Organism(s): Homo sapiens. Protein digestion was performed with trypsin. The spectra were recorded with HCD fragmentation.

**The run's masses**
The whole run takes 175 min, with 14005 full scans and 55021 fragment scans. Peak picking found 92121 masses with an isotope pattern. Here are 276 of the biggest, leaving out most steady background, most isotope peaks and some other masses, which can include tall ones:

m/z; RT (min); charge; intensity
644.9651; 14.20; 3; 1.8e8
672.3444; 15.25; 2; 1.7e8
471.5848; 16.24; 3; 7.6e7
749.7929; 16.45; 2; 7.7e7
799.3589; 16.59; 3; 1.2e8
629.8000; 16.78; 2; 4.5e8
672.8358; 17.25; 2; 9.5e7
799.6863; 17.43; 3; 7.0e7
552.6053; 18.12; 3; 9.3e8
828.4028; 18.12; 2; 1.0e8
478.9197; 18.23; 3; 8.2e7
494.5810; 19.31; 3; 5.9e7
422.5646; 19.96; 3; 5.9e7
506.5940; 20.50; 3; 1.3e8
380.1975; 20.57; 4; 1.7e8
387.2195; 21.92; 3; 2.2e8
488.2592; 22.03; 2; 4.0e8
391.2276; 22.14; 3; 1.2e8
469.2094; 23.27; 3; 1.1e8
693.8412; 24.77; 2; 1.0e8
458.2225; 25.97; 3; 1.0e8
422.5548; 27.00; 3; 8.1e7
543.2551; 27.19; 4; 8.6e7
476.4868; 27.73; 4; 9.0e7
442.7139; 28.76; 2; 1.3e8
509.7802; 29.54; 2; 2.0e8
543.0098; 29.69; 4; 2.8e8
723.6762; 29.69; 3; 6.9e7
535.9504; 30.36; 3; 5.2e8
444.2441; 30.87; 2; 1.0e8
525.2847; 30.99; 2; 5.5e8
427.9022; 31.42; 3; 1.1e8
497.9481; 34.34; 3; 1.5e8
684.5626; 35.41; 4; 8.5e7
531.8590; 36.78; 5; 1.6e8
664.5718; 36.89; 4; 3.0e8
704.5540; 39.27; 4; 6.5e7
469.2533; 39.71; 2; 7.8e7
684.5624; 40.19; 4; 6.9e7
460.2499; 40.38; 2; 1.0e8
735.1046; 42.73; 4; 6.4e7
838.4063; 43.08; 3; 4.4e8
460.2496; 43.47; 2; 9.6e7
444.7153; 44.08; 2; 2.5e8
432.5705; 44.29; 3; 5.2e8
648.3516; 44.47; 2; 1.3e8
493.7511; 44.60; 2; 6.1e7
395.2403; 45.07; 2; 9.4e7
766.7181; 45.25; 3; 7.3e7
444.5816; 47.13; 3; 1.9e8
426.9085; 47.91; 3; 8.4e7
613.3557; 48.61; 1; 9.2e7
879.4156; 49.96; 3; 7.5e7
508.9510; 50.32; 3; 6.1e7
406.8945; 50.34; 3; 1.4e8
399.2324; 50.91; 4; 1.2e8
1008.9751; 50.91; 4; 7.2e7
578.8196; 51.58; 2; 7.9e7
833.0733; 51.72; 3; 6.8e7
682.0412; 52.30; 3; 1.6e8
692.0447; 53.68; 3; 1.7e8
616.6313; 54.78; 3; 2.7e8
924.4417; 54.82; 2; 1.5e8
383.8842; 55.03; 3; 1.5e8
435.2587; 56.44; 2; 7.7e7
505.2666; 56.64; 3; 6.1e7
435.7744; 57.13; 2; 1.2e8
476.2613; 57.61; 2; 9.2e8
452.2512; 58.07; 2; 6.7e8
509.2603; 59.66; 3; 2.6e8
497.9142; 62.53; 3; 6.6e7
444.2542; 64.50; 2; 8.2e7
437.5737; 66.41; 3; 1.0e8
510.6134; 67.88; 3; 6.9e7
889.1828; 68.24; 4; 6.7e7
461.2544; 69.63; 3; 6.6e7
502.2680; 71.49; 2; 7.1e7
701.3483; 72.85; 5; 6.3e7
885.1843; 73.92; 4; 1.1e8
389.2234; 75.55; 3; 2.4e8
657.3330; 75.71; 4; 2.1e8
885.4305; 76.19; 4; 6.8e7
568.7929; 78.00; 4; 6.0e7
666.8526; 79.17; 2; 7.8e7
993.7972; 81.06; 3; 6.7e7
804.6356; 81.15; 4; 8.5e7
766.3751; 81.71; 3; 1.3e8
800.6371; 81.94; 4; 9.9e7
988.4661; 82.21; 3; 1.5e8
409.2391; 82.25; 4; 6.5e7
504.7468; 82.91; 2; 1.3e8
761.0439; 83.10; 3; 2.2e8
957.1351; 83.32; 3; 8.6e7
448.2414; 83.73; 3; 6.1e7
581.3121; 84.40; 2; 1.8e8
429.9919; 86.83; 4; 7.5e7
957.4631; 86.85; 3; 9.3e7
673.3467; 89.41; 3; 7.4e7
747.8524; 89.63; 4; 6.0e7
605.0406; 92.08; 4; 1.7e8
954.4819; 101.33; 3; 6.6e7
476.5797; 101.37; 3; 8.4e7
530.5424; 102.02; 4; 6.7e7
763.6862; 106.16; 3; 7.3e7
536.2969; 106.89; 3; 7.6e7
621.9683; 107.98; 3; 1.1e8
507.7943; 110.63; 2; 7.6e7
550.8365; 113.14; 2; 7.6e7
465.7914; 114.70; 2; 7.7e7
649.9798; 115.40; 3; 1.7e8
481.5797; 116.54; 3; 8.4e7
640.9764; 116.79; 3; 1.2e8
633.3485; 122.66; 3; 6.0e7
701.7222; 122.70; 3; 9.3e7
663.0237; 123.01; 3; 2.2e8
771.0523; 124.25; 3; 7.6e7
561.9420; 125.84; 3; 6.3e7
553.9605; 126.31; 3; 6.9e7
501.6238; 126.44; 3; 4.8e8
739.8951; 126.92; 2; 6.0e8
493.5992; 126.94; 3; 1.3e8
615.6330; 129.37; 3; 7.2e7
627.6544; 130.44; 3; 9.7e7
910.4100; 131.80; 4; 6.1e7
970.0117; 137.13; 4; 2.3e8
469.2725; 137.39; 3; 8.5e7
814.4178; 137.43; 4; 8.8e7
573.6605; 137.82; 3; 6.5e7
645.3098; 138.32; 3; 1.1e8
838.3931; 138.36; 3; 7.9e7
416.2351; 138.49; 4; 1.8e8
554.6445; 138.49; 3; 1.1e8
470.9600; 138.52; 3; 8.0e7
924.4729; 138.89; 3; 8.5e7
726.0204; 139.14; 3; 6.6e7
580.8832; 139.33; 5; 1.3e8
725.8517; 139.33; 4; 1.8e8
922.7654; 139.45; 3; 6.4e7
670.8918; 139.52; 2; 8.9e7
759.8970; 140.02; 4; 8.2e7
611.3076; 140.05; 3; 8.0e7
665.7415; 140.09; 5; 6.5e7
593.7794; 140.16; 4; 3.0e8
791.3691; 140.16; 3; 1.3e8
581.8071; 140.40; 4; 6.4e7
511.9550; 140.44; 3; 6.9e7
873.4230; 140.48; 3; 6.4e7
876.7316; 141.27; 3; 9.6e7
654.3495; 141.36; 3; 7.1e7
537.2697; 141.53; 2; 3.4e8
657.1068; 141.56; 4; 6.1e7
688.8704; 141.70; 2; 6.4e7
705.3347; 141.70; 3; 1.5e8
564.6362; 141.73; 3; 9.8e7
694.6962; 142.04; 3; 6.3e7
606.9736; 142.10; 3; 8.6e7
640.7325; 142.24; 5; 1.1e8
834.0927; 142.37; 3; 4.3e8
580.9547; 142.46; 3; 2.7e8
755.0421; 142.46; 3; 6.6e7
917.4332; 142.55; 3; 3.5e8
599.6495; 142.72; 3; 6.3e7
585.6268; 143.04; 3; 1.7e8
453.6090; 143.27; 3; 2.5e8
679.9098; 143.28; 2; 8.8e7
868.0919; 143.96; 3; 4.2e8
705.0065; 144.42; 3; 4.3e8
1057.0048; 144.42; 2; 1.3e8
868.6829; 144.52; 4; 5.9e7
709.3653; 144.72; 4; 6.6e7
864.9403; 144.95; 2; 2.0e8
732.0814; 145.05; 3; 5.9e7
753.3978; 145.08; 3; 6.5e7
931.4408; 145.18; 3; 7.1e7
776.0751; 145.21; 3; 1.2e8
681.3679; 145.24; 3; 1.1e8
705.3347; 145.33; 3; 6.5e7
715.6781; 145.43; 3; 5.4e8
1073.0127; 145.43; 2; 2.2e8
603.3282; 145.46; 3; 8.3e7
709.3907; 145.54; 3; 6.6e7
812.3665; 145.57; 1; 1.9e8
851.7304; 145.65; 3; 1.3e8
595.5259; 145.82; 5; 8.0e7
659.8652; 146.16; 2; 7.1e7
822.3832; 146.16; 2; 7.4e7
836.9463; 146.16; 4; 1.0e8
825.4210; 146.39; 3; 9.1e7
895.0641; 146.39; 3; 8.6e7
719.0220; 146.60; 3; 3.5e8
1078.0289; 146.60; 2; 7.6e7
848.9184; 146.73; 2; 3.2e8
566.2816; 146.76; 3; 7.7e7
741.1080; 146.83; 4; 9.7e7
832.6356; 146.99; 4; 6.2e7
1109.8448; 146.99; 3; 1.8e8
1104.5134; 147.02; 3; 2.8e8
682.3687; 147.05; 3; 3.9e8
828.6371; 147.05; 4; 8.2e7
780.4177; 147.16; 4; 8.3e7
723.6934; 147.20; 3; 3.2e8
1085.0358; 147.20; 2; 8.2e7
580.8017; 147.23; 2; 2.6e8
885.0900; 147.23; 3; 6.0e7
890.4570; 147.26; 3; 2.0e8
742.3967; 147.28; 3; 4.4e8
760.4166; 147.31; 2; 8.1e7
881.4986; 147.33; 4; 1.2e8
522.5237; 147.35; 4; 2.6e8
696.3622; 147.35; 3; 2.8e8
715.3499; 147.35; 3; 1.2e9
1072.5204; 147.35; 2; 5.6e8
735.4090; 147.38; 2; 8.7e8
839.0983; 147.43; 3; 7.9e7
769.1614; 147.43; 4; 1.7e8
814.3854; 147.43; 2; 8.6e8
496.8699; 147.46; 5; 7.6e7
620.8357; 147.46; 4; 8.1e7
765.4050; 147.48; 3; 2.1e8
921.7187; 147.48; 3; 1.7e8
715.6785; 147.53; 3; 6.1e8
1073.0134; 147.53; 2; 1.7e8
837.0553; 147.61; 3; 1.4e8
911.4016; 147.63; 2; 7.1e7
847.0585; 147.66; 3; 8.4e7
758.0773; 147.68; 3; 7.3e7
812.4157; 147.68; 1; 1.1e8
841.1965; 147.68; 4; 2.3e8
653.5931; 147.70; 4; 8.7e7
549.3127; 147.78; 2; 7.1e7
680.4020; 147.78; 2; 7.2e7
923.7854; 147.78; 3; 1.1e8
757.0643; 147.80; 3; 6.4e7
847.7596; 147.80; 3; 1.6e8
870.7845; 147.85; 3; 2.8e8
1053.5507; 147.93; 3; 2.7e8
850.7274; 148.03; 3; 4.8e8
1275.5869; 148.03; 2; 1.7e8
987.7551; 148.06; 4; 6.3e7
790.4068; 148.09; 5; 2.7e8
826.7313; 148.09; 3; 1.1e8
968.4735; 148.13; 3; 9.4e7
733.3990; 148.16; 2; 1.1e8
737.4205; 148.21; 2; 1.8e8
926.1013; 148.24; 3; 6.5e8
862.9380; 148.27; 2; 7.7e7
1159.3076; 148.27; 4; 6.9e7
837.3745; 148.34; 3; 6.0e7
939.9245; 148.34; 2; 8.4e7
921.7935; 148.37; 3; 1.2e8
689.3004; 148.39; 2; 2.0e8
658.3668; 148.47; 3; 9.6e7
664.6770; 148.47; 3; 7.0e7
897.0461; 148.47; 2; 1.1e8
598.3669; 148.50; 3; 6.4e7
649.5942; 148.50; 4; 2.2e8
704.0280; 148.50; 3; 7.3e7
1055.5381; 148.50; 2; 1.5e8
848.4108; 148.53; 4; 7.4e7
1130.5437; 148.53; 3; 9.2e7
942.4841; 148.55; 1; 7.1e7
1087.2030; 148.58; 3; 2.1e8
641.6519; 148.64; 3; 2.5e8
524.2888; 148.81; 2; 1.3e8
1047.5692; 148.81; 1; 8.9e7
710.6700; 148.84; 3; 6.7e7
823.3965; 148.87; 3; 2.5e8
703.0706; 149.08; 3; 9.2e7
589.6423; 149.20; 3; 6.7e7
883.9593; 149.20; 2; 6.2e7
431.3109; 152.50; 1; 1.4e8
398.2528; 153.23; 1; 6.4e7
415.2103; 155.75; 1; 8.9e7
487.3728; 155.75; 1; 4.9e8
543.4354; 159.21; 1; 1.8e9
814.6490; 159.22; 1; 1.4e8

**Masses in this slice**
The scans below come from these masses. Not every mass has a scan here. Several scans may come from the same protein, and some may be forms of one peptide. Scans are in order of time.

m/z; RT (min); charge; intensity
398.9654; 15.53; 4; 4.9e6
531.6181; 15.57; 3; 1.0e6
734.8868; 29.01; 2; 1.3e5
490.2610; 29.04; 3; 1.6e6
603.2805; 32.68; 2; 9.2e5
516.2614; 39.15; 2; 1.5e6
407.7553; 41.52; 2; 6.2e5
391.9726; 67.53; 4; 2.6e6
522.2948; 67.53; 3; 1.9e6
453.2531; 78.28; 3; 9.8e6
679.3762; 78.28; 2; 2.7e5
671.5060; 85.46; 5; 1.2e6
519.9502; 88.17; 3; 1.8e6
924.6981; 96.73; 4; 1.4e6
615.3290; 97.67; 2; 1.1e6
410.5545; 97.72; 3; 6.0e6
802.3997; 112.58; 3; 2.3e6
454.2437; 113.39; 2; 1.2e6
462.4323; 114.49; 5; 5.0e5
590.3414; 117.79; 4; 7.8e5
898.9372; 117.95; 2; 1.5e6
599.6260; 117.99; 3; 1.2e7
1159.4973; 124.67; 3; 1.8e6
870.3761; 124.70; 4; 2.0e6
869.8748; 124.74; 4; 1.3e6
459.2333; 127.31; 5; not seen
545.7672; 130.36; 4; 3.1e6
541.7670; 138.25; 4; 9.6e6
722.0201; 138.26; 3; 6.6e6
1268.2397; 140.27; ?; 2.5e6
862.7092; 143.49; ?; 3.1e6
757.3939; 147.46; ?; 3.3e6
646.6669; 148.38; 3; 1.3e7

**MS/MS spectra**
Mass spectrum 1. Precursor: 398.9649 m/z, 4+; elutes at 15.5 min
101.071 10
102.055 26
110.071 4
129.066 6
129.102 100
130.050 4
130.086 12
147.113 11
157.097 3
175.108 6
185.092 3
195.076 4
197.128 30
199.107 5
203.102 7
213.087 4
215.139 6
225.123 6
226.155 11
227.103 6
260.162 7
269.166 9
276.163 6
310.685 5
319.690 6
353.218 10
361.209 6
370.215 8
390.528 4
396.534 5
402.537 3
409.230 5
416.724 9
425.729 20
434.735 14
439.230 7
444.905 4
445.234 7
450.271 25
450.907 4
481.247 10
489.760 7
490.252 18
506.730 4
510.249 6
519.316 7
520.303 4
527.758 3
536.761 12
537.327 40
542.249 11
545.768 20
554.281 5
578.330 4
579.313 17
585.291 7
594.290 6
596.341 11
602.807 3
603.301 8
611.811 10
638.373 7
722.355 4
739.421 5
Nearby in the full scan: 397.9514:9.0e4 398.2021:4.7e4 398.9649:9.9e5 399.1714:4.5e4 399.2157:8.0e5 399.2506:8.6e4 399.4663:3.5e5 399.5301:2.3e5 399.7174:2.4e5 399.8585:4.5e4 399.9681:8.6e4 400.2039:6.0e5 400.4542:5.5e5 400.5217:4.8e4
Suggested sequence: ELKPEQETTPRHK (99%)
Fragment matches:
147.11  y1
537.33  y4
269.17  y4^2
638.37  y5
319.69  y5^2
739.42  y6
370.22  y6^2
434.74  y7^2
611.81  y10^2
450.91  y11^3
129.10  y1-H2O
130.09  y1-NH3
519.32  y4-H2O
520.30  y4-NH3
310.69  y5-H2O^2
361.21  y6-H2O^2
425.73  y7-H2O^2
489.76  y8-H2O^2
490.25  y8-NH3^2
554.28  y9-H2O^2
602.81  y10-H2O^2
603.30  y10-NH3^2
225.12  b2-H2O
353.22  b3-H2O
450.27  b4-H2O
579.31  b5-H2O
102.06  a1
215.14  a2
175.11  int(TT-CO)
185.09  int(TT-H2O)
199.11  int(TP)
203.10  int(TT)
226.16  int(KP)
227.10  int(PE)
101.07  Q immonium
110.07  H immonium

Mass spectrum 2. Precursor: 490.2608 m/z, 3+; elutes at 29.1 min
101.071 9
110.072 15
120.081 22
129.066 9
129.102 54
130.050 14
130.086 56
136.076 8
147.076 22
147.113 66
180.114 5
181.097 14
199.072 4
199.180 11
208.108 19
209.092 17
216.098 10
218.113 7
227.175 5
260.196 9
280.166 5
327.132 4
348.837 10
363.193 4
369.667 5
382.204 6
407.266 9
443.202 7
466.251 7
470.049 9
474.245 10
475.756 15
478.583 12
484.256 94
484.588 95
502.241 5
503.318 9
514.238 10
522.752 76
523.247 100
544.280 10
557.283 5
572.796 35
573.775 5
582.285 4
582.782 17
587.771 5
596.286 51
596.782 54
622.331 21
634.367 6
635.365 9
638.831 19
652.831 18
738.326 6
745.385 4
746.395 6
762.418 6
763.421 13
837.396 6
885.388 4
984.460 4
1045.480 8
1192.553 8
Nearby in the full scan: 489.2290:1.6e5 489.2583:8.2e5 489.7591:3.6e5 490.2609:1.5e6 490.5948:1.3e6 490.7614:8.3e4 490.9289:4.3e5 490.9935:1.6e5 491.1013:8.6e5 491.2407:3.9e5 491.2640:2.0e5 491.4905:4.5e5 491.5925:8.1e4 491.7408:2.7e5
Suggested sequence: QPVGHSRQGDFIK (99%)
Fragment matches:
147.11  y1
260.20  y2
407.27  y3
475.76  y8^2
544.28  y9^2
572.80  y10^2
622.33  y11^2
382.20  b4
474.25  b9^2
129.10  y1-H2O
130.09  y1-NH3
208.11  b2-H2O
209.09  b2-NH3
502.24  b5-NH3
1045.48  b10-NH3
522.75  b10-H2O^2
523.25  b10-NH3^2
1192.55  b11-NH3
596.29  b11-H2O^2
596.78  b11-NH3^2
652.83  b12-H2O^2
101.07  a1
484.26  parent-H2O^3
484.59  parent-NH3^3
110.07  H immonium
120.08  F immonium

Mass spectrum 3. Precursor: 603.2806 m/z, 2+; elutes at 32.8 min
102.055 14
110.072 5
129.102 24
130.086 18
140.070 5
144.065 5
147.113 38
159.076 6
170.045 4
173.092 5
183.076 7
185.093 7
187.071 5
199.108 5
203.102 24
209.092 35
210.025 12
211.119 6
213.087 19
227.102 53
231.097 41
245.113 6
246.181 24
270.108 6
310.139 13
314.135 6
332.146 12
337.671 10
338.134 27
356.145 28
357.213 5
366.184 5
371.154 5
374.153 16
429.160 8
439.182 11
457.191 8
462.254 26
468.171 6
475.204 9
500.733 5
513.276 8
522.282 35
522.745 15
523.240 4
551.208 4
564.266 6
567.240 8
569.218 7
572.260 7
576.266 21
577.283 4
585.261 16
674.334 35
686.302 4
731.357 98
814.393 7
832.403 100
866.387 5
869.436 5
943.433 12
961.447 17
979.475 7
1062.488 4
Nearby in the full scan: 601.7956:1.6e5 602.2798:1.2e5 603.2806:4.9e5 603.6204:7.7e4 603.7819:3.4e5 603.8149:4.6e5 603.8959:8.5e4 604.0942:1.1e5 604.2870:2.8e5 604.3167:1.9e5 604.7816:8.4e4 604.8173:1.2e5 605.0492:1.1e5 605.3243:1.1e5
Suggested sequence: (ac)-TTETGPDSEVK (99%)
Fragment matches:
147.11  y1
246.18  y2
462.25  y4
577.28  y5
674.33  y6
337.67  y6^2
731.36  y7
366.18  y7^2
832.40  y8
961.45  y9
1062.49  y10
144.07  b1
245.11  b2
374.15  b3
475.20  b4
129.10  y1-H2O
130.09  y1-NH3
357.21  y3-H2O
814.39  y8-H2O
943.43  y9-H2O
522.75  y10-H2O^2
523.24  y10-NH3^2
227.10  b2-H2O
356.15  b3-H2O
457.19  b4-H2O
159.08  int(TG)
185.09  int(PD-CO)
203.10  int(TE-CO)
213.09  int(PD)
231.10  int(TE)
270.11  int(GPD)
314.14  int(TET-H2O)
332.15  int(TET)
371.15  int(TGPD)
429.16  int(PDSE)
102.06  E immonium

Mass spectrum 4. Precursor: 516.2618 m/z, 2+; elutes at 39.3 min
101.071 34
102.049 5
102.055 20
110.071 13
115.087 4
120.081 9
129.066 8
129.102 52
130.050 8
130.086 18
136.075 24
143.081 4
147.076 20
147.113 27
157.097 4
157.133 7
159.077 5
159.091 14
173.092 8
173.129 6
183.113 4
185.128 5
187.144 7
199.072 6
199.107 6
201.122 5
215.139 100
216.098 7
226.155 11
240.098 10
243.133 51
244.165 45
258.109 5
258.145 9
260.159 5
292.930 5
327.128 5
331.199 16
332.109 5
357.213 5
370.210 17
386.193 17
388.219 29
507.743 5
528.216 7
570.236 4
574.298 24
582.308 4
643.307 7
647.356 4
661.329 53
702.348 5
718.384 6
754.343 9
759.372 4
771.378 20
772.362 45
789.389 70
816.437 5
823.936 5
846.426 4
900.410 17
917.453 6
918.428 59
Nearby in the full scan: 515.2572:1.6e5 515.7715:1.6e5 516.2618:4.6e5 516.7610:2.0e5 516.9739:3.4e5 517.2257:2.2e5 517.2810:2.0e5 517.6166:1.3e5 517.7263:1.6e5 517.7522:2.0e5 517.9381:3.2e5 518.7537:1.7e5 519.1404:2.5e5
Suggested sequence: IEQSWGSPK (99%)
Fragment matches:
147.11  y1
244.17  y2
331.20  y3
388.22  y4
574.30  y5
661.33  y6
789.39  y7
918.43  y8
243.13  b2
129.10  y1-H2O
130.09  y1-NH3
226.16  y2-H2O
370.21  y4-H2O
771.38  y7-H2O
772.36  y7-NH3
386.19  y7-H2O^2
215.14  a2
507.74  parent-NH3^2
216.10  int(QS)
240.10  int(EQ-H2O)
258.11  int(EQ)
101.07  Q immonium
102.06  E immonium
159.09  W immonium

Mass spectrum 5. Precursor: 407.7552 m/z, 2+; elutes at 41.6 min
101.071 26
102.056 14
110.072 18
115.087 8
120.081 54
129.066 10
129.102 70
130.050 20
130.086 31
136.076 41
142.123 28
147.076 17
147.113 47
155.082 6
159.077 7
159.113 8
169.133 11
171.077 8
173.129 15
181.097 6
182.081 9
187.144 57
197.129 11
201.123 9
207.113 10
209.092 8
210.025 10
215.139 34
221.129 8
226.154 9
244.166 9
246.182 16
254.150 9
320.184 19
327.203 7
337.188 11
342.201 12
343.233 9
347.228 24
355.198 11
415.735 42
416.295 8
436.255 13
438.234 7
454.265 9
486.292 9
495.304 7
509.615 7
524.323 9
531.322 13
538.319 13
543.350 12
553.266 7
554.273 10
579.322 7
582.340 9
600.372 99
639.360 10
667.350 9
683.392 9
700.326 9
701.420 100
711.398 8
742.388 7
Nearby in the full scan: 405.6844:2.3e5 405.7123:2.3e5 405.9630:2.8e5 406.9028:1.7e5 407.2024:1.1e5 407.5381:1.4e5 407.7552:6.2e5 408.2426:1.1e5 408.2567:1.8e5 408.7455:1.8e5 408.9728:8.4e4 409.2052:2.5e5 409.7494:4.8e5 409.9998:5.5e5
Suggested sequence: ITGPVTVK (99%)
Fragment matches:
147.11  y1
246.18  y2
347.23  y3
543.35  y5
600.37  y6
701.42  y7
215.14  b2
129.10  y1-H2O
130.09  y1-NH3
197.13  b2-H2O
254.15  b3-H2O
187.14  a2
244.17  a3
355.20  int(TGPV)

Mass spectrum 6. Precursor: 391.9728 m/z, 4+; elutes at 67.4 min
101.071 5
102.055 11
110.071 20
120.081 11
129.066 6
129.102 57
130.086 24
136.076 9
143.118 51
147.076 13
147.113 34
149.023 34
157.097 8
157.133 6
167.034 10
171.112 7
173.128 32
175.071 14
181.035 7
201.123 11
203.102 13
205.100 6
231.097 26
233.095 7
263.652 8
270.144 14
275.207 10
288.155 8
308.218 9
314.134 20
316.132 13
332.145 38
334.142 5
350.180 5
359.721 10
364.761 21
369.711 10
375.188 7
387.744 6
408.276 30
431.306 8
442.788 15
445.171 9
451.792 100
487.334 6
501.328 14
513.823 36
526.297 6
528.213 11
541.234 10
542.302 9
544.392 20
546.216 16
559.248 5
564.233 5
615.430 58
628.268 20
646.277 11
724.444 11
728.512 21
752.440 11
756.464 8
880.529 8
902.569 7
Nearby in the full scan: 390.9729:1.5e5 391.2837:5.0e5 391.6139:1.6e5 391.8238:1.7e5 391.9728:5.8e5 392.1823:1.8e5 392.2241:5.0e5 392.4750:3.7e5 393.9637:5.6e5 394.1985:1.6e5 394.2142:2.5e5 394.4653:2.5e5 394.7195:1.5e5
Suggested sequence: TETMTVSSLAIRKK (99%)
Fragment matches:
147.11  y1
275.21  y2
431.31  y3
544.39  y4
615.43  y5
308.22  y5^2
728.51  y6
364.76  y6^2
408.28  y7^2
902.57  y8
451.79  y8^2
501.33  y9^2
231.10  b2
332.15  b3
564.23  b5
129.10  y1-H2O
130.09  y1-NH3
442.79  y8-H2O^2
314.13  b3-H2O
445.17  b4-H2O
546.22  b5-H2O
203.10  a2
147.08  int(SS-CO)
173.13  int(TV-CO)
175.07  int(SS)
201.12  int(TV)
205.10  int(TM-CO)
233.10  int(TM)
270.14  int(TVS-H2O)
288.16  int(TVS)
316.13  int(TMT-H2O)
334.14  int(TMT)
375.19  int(TVSS)
102.06  E immonium

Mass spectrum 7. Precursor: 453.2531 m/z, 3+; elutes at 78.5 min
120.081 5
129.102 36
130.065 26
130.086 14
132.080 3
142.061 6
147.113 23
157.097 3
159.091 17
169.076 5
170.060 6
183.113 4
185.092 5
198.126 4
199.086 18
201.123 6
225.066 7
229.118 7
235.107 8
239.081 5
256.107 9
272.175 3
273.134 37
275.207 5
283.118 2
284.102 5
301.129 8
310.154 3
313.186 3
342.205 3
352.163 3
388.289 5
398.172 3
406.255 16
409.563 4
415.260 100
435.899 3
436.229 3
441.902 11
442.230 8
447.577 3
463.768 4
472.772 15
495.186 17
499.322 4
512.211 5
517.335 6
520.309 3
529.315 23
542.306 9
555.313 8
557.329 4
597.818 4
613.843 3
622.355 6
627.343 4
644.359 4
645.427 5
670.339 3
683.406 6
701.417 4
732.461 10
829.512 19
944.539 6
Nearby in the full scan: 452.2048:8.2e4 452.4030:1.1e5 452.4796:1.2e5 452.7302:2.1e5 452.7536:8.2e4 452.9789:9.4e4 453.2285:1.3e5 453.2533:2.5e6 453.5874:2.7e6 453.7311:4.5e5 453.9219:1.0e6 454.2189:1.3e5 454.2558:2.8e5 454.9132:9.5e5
Suggested sequence: NWLDPSKEIKK (99%)
Fragment matches:
147.11  y1
275.21  y2
388.29  y3
517.34  y4
645.43  y5
732.46  y6
829.51  y7
415.26  y7^2
944.54  y8
472.77  y8^2
529.32  y9^2
622.36  y10^2
301.13  b2
129.10  y1-H2O
130.09  y1-NH3
499.32  y4-H2O
406.26  y7-H2O^2
463.77  y8-H2O^2
520.31  y9-H2O^2
613.84  y10-NH3^2
283.12  b2-H2O
284.10  b2-NH3
512.21  b4-NH3
273.13  a2
447.58  parent-NH3^3
157.10  int(PS-CO)
185.09  int(PS)
201.12  int(LD-CO)
229.12  int(LD)
313.19  int(PSK)
442.23  int(PSKE)
555.31  int(PSKEI)
683.41  int(PSKEIK)
159.09  W immonium

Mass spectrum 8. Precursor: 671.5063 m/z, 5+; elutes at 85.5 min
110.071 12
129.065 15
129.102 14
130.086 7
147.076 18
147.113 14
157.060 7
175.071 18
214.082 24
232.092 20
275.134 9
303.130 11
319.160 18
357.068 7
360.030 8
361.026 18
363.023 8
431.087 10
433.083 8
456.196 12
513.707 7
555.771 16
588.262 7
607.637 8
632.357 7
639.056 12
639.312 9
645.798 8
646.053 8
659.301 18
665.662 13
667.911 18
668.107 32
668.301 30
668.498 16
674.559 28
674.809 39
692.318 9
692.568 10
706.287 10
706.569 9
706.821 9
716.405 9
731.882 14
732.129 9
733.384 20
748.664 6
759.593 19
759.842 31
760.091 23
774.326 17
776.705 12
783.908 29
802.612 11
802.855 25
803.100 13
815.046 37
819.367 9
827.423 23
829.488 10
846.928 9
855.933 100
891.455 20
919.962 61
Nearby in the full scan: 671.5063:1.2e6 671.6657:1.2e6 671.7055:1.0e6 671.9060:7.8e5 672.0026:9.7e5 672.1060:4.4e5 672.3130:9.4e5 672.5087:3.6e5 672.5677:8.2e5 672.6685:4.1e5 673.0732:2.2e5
Suggested sequence: RYTMSRSLDGAEFSRPASVSEN(deam)HDAGPDGDK (80%) / other (20%)
Fragment matches:
147.11  y1
319.16  y3
588.26  y6
659.30  y7
774.33  y8
456.20  y9^2
513.71  y10^2
748.66  y22^3
555.77  b9^2
776.71  b21^3
815.05  b22^3
129.10  y1-H2O
130.09  y1-NH3
706.29  y14-NH3^2
667.91  parent-H2O^5
668.11  parent-NH3^5
110.07  H immonium

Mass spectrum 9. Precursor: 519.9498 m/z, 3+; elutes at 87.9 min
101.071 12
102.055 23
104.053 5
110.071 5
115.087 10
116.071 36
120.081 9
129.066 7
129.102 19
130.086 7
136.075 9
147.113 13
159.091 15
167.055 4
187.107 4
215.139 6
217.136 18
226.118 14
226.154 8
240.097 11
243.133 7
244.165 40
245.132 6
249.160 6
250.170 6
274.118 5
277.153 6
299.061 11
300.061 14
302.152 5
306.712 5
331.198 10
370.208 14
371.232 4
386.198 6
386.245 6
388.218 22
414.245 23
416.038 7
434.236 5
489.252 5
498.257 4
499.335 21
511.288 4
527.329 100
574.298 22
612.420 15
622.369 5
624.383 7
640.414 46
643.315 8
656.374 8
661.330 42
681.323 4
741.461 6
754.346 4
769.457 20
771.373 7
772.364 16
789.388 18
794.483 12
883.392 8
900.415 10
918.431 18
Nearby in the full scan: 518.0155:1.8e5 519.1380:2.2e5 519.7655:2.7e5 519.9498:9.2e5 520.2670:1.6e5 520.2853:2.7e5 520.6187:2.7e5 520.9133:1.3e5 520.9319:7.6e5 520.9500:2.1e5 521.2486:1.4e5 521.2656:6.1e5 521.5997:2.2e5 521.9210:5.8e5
Against scan 4, this peptide measures about 526.32 Da heavier. Shared peaks include scan 4's y1, y2, y3, y4, y5, y6, y7 and y8. Moved by the same mass: that scan's b2 to 769.46 (b7 here).
Suggested sequence: GRTVIIEQSWGSPK (99%)
Fragment matches:
147.11  y1
244.17  y2
331.20  y3
388.22  y4
574.30  y5
661.33  y6
789.39  y7
918.43  y8
414.25  b4
527.33  b5
640.41  b6
769.46  b7
129.10  y1-H2O
130.09  y1-NH3
226.15  y2-H2O
370.21  y4-H2O
643.32  y6-H2O
771.37  y7-H2O
772.36  y7-NH3
900.42  y8-H2O
499.34  a5
612.42  a6
741.46  a7
215.14  int(IE-CO)
243.13  int(IE)
274.12  int(SW)
101.07  Q immonium
102.06  E immonium
159.09  W immonium

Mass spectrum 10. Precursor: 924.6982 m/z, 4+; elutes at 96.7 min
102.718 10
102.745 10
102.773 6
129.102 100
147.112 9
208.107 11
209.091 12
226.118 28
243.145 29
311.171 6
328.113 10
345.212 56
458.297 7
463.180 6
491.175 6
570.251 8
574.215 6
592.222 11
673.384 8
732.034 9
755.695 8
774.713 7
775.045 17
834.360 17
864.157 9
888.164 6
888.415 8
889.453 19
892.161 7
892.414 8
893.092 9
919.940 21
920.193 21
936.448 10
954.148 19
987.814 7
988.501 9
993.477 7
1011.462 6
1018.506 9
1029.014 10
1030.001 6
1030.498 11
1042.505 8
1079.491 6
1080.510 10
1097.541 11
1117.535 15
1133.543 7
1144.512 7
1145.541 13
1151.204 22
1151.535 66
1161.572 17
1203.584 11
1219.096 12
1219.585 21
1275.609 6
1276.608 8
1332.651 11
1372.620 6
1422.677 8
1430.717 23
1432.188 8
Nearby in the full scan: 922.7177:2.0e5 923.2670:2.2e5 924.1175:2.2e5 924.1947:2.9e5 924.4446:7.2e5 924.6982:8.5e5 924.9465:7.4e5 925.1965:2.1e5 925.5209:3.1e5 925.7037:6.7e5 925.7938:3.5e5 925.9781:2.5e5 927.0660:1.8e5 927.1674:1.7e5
Suggested sequence: KNPDDYTPVNIDGAHAQRVGDVQGQESESQLPTK via the M+2 peak (99%)
Fragment matches:
147.11  y1
345.21  y3
458.30  y4
673.38  y6
889.45  y8
1018.51  y9
1203.58  y11
1430.72  y13
1029.01  y19^2
1097.54  y20^2
732.03  y20^3
1161.57  y22^2
774.71  y22^3
1219.10  y23^2
1275.61  y24^2
1332.65  y25^2
954.15  y27^3
987.81  y28^3
1080.51  y30^3
1151.20  y32^3
243.15  b2
570.25  b5
834.36  b7
1030.50  b9
1144.51  b10
1372.62  b12
1079.49  b30^3
129.10  y1-H2O
226.12  b2-NH3
919.94  parent-NH3^4
311.17  int(PVN)
328.11  int(PDD)
491.18  int(PDDY)
592.22  int(PDDYT)
775.05  y22^3+i
920.19  parent-NH3^4+i
1151.54  y32^3+i

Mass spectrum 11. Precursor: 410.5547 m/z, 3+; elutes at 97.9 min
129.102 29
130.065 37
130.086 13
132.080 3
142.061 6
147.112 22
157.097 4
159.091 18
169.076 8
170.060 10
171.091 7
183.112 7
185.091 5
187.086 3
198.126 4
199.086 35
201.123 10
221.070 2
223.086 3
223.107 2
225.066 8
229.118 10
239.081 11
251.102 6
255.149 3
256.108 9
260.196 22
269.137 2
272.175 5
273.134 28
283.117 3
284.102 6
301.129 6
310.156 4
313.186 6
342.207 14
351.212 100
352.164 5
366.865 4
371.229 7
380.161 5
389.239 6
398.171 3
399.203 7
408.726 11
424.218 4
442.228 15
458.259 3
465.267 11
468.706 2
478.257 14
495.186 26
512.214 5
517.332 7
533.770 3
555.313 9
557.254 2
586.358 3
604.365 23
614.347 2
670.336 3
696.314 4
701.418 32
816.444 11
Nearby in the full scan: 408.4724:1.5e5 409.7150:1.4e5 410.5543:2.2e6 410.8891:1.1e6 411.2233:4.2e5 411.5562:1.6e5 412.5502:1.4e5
Relative to scan 7, this peptide measures about 128.10 Da lighter. The peaks in common include that scan's b2 and y1. Shifted by that mass: that scan's y3 to 260.20 (y2 here), y4 to 389.24 (y3 here), y5 to 517.33 (y4 here), y6 to 604.37 (y5 here), y7 to 701.42 (y6 here).
Suggested sequence: NWLDPSKEIK (99%)
Fragment matches:
147.11  y1
260.20  y2
389.24  y3
517.33  y4
604.37  y5
701.42  y6
351.21  y6^2
816.44  y7
408.73  y7^2
465.27  y8^2
301.13  b2
129.10  y1-H2O
130.09  y1-NH3
371.23  y3-H2O
586.36  y5-H2O
342.21  y6-H2O^2
283.12  b2-H2O
284.10  b2-NH3
512.21  b4-NH3
273.13  a2
157.10  int(PS-CO)
185.09  int(PS)
201.12  int(LD-CO)
229.12  int(LD)
313.19  int(PSK)
442.23  int(PSKE)
458.26  int(SKEI)
555.31  int(PSKEI)
159.09  W immonium

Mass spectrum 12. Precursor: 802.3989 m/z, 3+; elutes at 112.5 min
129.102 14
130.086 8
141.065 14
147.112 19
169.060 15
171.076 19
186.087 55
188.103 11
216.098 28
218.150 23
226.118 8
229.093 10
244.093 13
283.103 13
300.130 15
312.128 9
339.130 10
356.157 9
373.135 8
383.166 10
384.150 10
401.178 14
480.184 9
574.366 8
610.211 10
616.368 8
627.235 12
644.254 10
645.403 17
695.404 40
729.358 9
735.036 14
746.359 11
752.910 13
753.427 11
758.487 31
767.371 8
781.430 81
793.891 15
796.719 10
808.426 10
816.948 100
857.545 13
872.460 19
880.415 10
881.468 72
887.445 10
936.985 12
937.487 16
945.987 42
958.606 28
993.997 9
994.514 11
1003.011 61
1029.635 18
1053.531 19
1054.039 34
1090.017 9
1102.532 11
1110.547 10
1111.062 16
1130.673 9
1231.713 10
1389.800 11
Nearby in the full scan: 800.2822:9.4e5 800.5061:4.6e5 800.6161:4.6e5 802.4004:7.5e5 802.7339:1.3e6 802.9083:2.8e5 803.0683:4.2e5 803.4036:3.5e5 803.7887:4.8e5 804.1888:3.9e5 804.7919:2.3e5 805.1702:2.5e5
Suggested sequence: ANNTNEEAGDGTTTATVLARSIAK (99%)
Fragment matches:
147.11  y1
218.15  y2
574.37  y5
645.40  y6
758.49  y7
857.55  y8
958.61  y9
1029.64  y10
1130.67  y11
616.37  y12^2
1389.80  y14
695.40  y14^2
752.91  y15^2
781.43  y16^2
816.95  y17^2
881.47  y18^2
945.99  y19^2
1003.01  y20^2
1053.53  y21^2
1110.55  y22^2
186.09  b2
300.13  b3
401.18  b4
644.25  b6
129.10  y1-H2O
130.09  y1-NH3
808.43  y17-NH3^2
872.46  y18-H2O^2
936.99  y19-H2O^2
937.49  y19-NH3^2
994.00  y20-H2O^2
169.06  b2-NH3
283.10  b3-NH3
383.17  b4-H2O
384.15  b4-NH3
627.24  b6-NH3
796.72  parent-NH3^3
188.10  int(NT-CO)
216.10  int(NT)
229.09  int(NN)
244.09  int(NE)
373.14  int(NEE)
1054.04  y21^2+i

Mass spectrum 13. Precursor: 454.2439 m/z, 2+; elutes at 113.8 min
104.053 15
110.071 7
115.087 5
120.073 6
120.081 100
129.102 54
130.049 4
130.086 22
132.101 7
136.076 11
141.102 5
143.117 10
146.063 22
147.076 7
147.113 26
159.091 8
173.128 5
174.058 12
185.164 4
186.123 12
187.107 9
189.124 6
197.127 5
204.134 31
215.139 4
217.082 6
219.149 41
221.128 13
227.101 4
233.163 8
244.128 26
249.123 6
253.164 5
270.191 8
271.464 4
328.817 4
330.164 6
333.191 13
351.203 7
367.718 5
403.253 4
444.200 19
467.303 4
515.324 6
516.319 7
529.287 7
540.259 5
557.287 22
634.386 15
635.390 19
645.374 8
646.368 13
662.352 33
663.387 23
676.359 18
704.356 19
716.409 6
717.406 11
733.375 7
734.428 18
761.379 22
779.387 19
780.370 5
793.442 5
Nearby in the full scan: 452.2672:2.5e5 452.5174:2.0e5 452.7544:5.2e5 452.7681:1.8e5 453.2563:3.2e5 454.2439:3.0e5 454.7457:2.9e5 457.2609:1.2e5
Suggested sequence: (ac)-MNRLFGK (99%)
Fragment matches:
147.11  y1
204.13  y2
351.20  y3
734.43  y6
367.72  y6^2
174.06  b1
444.20  b3
557.29  b4
704.36  b5
761.38  b6
129.10  y1-H2O
130.09  y1-NH3
186.12  y2-H2O
187.11  y2-NH3
333.19  y3-H2O
717.41  y6-NH3
540.26  b4-NH3
146.06  a1
676.36  a5
270.19  int(RL)
104.05  M immonium
120.08  F immonium

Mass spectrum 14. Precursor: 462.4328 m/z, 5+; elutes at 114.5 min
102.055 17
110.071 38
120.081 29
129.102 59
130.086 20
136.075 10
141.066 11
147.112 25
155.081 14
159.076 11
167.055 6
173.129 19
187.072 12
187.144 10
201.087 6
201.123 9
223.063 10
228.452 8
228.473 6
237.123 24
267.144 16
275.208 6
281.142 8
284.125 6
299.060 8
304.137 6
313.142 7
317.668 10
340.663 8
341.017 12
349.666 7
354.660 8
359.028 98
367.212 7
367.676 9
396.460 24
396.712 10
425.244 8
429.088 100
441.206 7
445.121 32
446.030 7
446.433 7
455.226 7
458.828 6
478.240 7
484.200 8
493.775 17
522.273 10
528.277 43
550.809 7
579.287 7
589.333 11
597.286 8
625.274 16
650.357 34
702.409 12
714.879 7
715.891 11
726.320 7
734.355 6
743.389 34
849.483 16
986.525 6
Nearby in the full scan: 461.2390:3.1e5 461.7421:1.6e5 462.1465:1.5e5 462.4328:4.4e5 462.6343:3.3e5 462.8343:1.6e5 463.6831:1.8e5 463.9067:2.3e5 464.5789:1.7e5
Suggested sequence: TYRGM(ox)TPGEAEIHFLENAKK (99%)
Fragment matches:
147.11  y1
275.21  y2
589.33  y5
702.41  y6
849.48  y7
425.24  y7^2
493.78  y8^2
367.21  y9^3
650.36  y11^2
714.88  y12^2
743.39  y13^2
528.28  y14^3
478.24  b4
625.27  b5
313.14  b5^2
726.32  b6
129.10  y1-H2O
130.09  y1-NH3
304.14  b5-H2O^2
354.66  b6-H2O^2
237.12  a2
458.83  parent-H2O^5
284.13  int(PGE)
484.20  int(PGEAE)
597.29  int(PGEAEI)
102.06  E immonium
110.07  H immonium
120.08  F immonium
136.08  Y immonium

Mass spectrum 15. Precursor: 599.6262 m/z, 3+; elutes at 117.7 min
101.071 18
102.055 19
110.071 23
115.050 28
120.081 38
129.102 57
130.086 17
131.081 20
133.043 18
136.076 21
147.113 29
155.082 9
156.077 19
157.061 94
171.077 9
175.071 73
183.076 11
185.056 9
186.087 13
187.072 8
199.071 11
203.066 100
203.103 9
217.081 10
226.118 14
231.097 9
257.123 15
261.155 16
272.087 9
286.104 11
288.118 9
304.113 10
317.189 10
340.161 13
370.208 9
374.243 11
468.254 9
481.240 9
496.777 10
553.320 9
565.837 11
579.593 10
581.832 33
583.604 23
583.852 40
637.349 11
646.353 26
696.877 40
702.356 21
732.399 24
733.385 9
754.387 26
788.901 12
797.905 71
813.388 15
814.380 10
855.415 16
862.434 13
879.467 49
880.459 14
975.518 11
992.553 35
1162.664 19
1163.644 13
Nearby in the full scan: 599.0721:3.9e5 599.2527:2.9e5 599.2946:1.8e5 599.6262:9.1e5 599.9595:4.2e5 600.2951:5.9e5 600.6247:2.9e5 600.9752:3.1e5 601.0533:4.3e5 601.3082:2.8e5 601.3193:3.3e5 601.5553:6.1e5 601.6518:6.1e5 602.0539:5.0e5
Suggested sequence: SDSDTEGLLFSRDLNK (99%)
Fragment matches:
147.11  y1
261.16  y2
131.08  y2^2
374.24  y3
732.40  y6
879.47  y7
992.55  y8
496.78  y8^2
553.32  y9^2
1162.66  y10
581.83  y10^2
646.35  y11^2
696.88  y12^2
754.39  y13^2
797.91  y14^2
855.42  y15^2
203.07  b2
129.10  y1-H2O
130.09  y1-NH3
862.43  y7-NH3
975.52  y8-NH3
637.35  y11-H2O^2
788.90  y14-H2O^2
185.06  b2-H2O
272.09  b3-H2O
175.07  a2
187.07  int(EG)
199.07  int(DT-H2O)
203.10  int(TE-CO)
217.08  int(DT)
231.10  int(TE)
286.10  int(SDT-H2O)
288.12  int(TEG)
304.11  int(SDT)
102.06  E immonium
120.08  F immonium

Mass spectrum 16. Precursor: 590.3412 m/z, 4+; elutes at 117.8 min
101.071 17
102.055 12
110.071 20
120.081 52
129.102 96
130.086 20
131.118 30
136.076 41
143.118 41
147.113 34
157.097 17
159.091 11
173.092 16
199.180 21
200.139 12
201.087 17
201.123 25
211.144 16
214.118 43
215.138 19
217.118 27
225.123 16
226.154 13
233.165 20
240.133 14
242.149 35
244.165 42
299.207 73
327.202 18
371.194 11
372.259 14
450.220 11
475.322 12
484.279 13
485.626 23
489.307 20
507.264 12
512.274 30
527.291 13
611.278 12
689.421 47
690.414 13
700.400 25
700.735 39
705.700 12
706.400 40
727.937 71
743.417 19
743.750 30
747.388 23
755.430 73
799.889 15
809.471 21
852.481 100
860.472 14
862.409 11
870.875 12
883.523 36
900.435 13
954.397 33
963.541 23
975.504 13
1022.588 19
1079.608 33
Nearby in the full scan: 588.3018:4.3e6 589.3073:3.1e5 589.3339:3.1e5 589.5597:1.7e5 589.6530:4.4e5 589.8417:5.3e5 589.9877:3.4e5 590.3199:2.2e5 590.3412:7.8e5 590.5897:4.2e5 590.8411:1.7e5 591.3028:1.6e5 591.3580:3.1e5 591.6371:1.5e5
Suggested sequence: unidentified

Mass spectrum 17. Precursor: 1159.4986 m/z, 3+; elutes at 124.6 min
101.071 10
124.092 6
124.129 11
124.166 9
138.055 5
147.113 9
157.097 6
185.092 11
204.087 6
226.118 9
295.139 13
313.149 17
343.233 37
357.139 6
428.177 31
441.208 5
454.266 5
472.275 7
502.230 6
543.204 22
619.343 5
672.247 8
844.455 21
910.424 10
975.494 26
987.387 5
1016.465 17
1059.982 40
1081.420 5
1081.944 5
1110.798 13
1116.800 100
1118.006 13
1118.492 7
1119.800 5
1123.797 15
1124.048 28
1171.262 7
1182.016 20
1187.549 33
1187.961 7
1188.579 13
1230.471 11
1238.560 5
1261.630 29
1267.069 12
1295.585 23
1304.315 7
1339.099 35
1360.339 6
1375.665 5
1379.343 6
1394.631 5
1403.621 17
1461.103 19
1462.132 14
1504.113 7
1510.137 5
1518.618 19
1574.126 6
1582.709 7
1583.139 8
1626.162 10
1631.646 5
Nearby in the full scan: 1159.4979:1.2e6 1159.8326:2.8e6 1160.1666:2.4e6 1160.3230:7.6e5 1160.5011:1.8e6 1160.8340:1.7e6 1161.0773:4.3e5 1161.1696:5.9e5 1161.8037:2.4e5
Suggested sequence: GAPSQDDESGGIEDSPDRGAC(cam)STPDMPQFEPVK (99%)
Fragment matches:
147.11  y1
343.23  y3
472.28  y4
619.34  y5
844.46  y7
975.49  y8
1375.67  y12
910.42  y16^2
1016.47  y18^2
1059.98  y19^2
1182.02  y21^2
1238.56  y22^2
1267.07  y23^2
1295.59  y24^2
1339.10  y25^2
1403.62  y26^2
226.12  b3
313.15  b4
441.21  b5
454.27  y4-H2O
1510.14  y28-NH3^2
295.14  b4-H2O
101.07  a2
157.10  int(PS-CO)
185.09  int(PS)
428.18  int(PSQD)
502.23  int(PQFE)
543.20  int(PSQDD)
672.25  int(PSQDDE)

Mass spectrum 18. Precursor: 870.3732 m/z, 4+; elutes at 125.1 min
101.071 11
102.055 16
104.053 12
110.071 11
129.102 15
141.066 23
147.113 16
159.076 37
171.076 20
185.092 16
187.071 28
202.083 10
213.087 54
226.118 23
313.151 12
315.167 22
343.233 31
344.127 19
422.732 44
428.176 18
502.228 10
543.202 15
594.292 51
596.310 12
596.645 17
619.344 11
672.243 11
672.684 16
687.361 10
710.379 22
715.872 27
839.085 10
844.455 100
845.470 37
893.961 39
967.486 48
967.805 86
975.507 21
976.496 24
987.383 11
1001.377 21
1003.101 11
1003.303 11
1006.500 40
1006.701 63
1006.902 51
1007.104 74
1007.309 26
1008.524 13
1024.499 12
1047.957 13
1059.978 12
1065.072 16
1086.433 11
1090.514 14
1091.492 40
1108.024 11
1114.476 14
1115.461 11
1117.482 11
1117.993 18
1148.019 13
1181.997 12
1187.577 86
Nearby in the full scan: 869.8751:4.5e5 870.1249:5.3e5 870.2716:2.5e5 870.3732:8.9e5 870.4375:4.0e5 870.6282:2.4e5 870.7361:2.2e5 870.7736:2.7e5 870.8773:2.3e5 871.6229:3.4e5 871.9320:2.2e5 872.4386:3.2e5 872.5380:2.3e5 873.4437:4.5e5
Suggested sequence: GAPSQDDESGGIEDSPDRGAC(cam)STPDMPQFEPVK via the M+2 peak (80%) / GAPSQ(deam)DDESGGIEDSPDRGAC(cam)STPDMPQFEPVK via the M+1 peak (10%)
A deamidated peptide is hard to tell from a heavier isotope of the unmodified one.
Fragment matches for the first candidate:
147.11  y1
343.23  y3
619.34  y5
844.46  y7
422.73  y7^2
975.51  y8
1090.51  y9
1187.58  y10
594.29  y10^2
1059.98  y19^2
1117.48  y20^2
226.12  b3
313.15  b4
1001.38  b11
1114.48  b12
129.10  y1-H2O
1086.43  b22-NH3^2
101.07  a2
202.08  int(SGG)
315.17  int(SGGI)
344.13  int(PDM)
428.18  int(PSQD)
502.23  int(PQFE)
543.20  int(PSQDD)
672.24  int(PSQDDE)
102.06  E immonium
104.05  M immonium
1117.99  y20^2+i

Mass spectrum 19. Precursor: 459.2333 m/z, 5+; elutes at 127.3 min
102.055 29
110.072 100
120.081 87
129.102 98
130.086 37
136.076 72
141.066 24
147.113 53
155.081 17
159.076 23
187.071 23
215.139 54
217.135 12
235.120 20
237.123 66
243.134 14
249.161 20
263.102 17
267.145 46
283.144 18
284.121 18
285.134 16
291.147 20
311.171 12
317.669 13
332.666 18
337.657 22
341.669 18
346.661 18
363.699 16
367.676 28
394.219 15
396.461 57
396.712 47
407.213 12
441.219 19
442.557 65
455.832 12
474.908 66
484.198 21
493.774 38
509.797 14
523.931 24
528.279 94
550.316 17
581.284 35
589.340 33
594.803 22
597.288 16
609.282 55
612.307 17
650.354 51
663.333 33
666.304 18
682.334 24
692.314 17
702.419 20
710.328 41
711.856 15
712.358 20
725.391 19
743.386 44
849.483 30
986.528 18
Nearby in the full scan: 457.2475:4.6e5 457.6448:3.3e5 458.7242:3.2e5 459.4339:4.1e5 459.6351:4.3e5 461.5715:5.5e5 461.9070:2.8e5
Compared with scan 14, the neutral mass is about 16.00 Da lighter. The peaks in common include that scan's y1, y6, y7, y8^2, y11^2, y13^2 and y14^3. Moved by the same mass: scan 14's b5 to 609.28, b6 to 710.33.
Suggested sequence: TYRGMTPGEAEIHFLENAKK (99%)
Fragment matches:
147.11  y1
702.42  y6
849.48  y7
493.77  y8^2
550.32  y9^2
650.35  y11^2
743.39  y13^2
528.28  y14^3
609.28  b5
710.33  b6
129.10  y1-H2O
130.09  y1-NH3
692.31  b6-H2O
346.66  b6-H2O^2
237.12  a2
581.28  a5
682.33  a6
455.83  parent-NH3^5
155.08  int(PG)
159.08  int(GE-CO)
187.07  int(GE)
215.14  int(EI-CO)
243.13  int(EI)
284.12  int(PGE)
285.13  int(HF)
597.29  int(PGEAEI)
102.06  E immonium
110.07  H immonium
120.08  F immonium
136.08  Y immonium

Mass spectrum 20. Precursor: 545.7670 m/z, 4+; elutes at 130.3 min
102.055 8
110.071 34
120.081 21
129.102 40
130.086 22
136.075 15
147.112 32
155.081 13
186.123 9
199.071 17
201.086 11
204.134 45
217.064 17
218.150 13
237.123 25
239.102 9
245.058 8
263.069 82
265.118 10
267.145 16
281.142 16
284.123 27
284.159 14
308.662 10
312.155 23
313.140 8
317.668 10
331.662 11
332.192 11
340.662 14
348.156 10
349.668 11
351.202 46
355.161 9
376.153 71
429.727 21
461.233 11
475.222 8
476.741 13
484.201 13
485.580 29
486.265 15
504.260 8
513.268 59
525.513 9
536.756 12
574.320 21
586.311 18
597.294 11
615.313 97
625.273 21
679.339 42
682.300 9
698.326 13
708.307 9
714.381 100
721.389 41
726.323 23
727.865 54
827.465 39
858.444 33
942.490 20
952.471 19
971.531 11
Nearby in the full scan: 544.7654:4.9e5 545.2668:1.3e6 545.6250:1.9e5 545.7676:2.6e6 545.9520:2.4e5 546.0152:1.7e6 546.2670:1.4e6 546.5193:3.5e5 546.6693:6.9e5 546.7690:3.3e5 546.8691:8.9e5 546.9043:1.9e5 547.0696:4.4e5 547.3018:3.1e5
Against scan 14, this peptide measures about 128.09 Da lighter. Shared peaks include scan 14's b5, b5^2, b6 and y1. Shifted by that mass, divided by the ion's charge: scan 14's y5 to 461.23 (y4 here), y6 to 574.32 (y5 here), y7 to 721.39 (y6 here), y8^2 to 429.73 (y7^2 here), y11^2 to 586.31 (y10^2 here).
Suggested sequence: TYRGM(ox)TPGEAEIHFLENAK (99%)
Fragment matches:
147.11  y1
218.15  y2
332.19  y3
461.23  y4
574.32  y5
721.39  y6
858.44  y7
429.73  y7^2
971.53  y8
486.27  y8^2
586.31  y10^2
679.34  y12^2
727.87  y13^2
485.58  y13^3
265.12  b2
625.27  b5
313.14  b5^2
726.32  b6
129.10  y1-H2O
130.09  y1-NH3
708.31  b6-H2O
237.12  a2
698.33  a6
284.12  int(PGE)
355.16  int(PGEA)
484.20  int(PGEAE)
102.06  E immonium
110.07  H immonium
120.08  F immonium
136.08  Y immonium
Further peaks fit a co-eluting peptide: M(ox)DLVTYFGK/2 at m/z 545.27, with y2 204.13, b2 263.07, y3 351.20, b3 376.15, b4 475.22, y5 615.31, y6 714.38, y7 827.47, y8 942.49

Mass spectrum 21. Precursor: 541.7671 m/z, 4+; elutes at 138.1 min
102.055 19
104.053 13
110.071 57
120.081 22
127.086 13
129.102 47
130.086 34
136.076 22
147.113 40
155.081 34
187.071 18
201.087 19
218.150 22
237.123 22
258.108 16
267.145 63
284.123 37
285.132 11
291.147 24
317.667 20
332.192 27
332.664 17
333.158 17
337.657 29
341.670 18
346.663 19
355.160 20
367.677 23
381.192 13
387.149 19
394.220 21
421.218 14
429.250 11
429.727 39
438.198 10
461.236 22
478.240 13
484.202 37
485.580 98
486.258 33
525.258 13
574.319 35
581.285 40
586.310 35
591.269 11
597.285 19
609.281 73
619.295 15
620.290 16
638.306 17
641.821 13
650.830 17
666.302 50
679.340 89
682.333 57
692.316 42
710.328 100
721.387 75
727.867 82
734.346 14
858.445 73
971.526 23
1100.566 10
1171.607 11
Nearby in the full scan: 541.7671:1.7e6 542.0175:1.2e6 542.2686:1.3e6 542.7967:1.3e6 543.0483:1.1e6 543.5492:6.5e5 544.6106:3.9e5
Against scan 20, the neutral mass is about 16.00 Da lighter. The peaks in common include that scan's y6, y7, y7^2, y8, y10^2, y12^2, y13^2 and y13^3. Moved by the same mass: that scan's b5 to 609.28, b6 to 710.33.
Suggested sequence: TYRGMTPGEAEIHFLENAK (99%)
Fragment matches:
147.11  y1
218.15  y2
332.19  y3
461.24  y4
574.32  y5
721.39  y6
858.45  y7
429.73  y7^2
971.53  y8
1100.57  y9
1171.61  y10
586.31  y10^2
650.83  y11^2
679.34  y12^2
727.87  y13^2
485.58  y13^3
421.22  b3
478.24  b4
609.28  b5
710.33  b6
129.10  y1-H2O
130.09  y1-NH3
641.82  y11-H2O^2
591.27  b5-H2O
692.32  b6-H2O
346.66  b6-H2O^2
237.12  a2
581.29  a5
682.33  a6
127.09  int(PG-CO)
155.08  int(PG)
187.07  int(GE)
201.09  int(EA)
258.11  int(GEA)
284.12  int(PGE)
285.13  int(HF)
355.16  int(PGEA)
387.15  int(GEAE)
484.20  int(PGEAE)
597.29  int(PGEAEI)
102.06  E immonium
104.05  M immonium
110.07  H immonium
120.08  F immonium
136.08  Y immonium

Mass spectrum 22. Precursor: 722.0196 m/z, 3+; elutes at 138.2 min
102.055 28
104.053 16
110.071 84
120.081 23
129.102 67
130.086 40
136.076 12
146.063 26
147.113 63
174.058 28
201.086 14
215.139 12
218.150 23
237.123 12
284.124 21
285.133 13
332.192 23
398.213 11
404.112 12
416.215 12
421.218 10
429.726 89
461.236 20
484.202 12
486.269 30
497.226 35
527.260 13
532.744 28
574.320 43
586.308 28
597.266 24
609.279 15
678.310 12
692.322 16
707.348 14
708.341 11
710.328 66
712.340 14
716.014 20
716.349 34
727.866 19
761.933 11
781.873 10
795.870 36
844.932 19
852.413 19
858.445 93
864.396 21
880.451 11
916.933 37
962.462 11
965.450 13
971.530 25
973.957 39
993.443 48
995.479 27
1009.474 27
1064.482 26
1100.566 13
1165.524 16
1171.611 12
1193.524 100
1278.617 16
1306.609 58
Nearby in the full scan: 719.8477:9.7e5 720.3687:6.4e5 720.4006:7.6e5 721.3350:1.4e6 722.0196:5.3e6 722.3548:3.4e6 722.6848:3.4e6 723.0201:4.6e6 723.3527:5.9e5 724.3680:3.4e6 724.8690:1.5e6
Same neutral mass as scan 21, in a different charge state and at about the same time. Recurring here: scan 21's y5, y7, y7^2, y8, y9, y10, y10^2 and y13^2.
Suggested sequence: TYRGMTPGEAEIHFLENAK (99%)
Fragment matches:
147.11  y1
218.15  y2
332.19  y3
461.24  y4
574.32  y5
858.45  y7
429.73  y7^2
971.53  y8
486.27  y8^2
1100.57  y9
1171.61  y10
586.31  y10^2
727.87  y13^2
421.22  b3
609.28  b5
710.33  b6
864.40  b8
993.44  b9
497.23  b9^2
1064.48  b10
532.74  b10^2
1193.52  b11
597.27  b11^2
1306.61  b12
795.87  b14^2
852.41  b15^2
916.93  b16^2
973.96  b17^2
1009.47  b18^2
129.10  y1-H2O
130.09  y1-NH3
692.32  b6-H2O
965.45  b17-NH3^2
237.12  a2
1165.52  a11
1278.62  a12
716.01  parent-H2O^3
716.35  parent-NH3^3
201.09  int(EA)
284.12  int(PGE)
285.13  int(HF)
484.20  int(PGEAE)
527.26  int(EIHF)
102.06  E immonium
104.05  M immonium
110.07  H immonium
120.08  F immonium
136.08  Y immonium

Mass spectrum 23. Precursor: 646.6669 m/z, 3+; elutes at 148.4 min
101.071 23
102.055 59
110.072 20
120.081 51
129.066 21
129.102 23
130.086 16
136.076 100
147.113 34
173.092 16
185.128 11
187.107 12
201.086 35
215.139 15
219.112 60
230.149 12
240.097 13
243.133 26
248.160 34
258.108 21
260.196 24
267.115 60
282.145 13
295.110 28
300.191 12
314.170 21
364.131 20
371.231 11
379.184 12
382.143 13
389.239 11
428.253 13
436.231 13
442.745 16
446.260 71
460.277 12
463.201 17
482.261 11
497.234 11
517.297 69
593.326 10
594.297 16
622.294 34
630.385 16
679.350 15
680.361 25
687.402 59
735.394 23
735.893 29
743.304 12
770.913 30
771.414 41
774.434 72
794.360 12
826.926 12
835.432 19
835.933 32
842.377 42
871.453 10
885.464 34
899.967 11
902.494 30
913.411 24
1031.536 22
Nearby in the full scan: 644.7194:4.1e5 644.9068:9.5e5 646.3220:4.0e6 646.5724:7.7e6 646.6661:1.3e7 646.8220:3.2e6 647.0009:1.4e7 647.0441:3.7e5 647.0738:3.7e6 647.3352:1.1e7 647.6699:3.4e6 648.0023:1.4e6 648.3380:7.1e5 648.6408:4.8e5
Suggested sequence: YMSVIAELEQSGLGAELK (99%)
Fragment matches:
147.11  y1
260.20  y2
389.24  y3
460.28  y4
517.30  y5
630.39  y6
687.40  y7
774.43  y8
902.49  y9
1031.54  y10
295.11  b2
382.14  b3
594.30  b5
129.10  y1-H2O
130.09  y1-NH3
371.23  y3-H2O
885.46  y9-NH3
442.75  y9-H2O^2
364.13  b3-H2O
463.20  b4-H2O
267.12  a2
129.07  int(GA)
173.09  int(AE-CO)
185.13  int(IA)
187.11  int(SV)
201.09  int(AE)
215.14  int(EL-CO)
240.10  int(EQ-H2O)
243.13  int(EL)
258.11  int(EQ)
300.19  int(SVI)
314.17  int(IAE)
101.07  Q immonium
102.06  E immonium
136.08  Y immonium

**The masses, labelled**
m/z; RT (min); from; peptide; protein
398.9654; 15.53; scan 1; ELKPEQETTPRHK; EPB41L1
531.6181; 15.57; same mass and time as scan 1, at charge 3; ELKPEQETTPRHK; EPB41L1
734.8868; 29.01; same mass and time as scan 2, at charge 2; QPVGHSRQGDFIK; ATPAF1
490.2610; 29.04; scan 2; QPVGHSRQGDFIK; ATPAF1
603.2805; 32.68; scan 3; (ac)-TTETGPDSEVK; EPB41L1
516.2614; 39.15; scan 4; IEQSWGSPK; HSPD1
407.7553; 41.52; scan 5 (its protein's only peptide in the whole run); ITGPVTVK; OLFM3 (rests on one peptide)
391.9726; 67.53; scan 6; TETMTVSSLAIRKK; EPB41L1
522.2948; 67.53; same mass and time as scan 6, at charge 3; TETMTVSSLAIRKK; EPB41L1
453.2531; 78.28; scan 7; NWLDPSKEIKK; EPB41L1
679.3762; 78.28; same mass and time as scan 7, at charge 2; NWLDPSKEIKK; EPB41L1
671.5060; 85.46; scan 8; RYTMSRSLDGAEFSRPASVSEN(deam)HDAGPDGDK (uncertain); EPB41L1, if the peptide is right
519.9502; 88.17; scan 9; GRTVIIEQSWGSPK; HSPD1
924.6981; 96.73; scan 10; KNPDDYTPVNIDGAHAQRVGDVQGQESESQLPTK via the M+2 peak; VCPIP1
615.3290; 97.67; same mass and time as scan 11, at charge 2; NWLDPSKEIK; EPB41L1
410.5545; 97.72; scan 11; NWLDPSKEIK; EPB41L1
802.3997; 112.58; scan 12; ANNTNEEAGDGTTTATVLARSIAK; HSPD1
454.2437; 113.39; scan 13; (ac)-MNRLFGK; CHMP5
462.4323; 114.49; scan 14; TYRGM(ox)TPGEAEIHFLENAKK; EPB41L1
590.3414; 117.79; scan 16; unknown; -
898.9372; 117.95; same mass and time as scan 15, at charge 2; SDSDTEGLLFSRDLNK; EPB41L1
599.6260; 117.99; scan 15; SDSDTEGLLFSRDLNK; EPB41L1
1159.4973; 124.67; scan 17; GAPSQDDESGGIEDSPDRGAC(cam)STPDMPQFEPVK; EPB41L1
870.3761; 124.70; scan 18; GAPSQDDESGGIEDSPDRGAC(cam)STPDMPQFEPVK via the M+2 peak (uncertain); EPB41L1
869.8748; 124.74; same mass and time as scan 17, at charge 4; GAPSQDDESGGIEDSPDRGAC(cam)STPDMPQFEPVK; EPB41L1
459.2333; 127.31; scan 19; TYRGMTPGEAEIHFLENAKK; EPB41L1
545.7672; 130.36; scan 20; TYRGM(ox)TPGEAEIHFLENAK; EPB41L1
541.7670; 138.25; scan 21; TYRGMTPGEAEIHFLENAK; EPB41L1
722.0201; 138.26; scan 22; TYRGMTPGEAEIHFLENAK; EPB41L1
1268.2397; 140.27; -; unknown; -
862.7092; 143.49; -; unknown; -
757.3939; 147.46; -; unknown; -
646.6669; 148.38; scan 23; YMSVIAELEQSGLGAELK; ATPAF1

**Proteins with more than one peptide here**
- Scans 1, 3, 6, 7, 11, 14, 15, 17, 18, 19, 20, 21 and 22: 9 peptides of Band 4.1-like protein 1 (EPB41L1, Q9H4G0). These scans cover residues 2-12, 150-160, 260-279, 481-493 and 648-710 of its 881 residues. Scan 8 may belong here too.
- Scans 2 and 23: 2 peptides of ATP synthase mitochondrial F1 complex assembly factor 1 (ATPAF1, Q5TC12). These scans cover residues 108-120 and 303-320 of its 328 residues.
- Scans 4, 9 and 12: 3 peptides of 60 kDa heat shock protein, mitochondrial (HSPD1, P10809). These scans cover residues 59-72 and 102-125 of its 573 residues.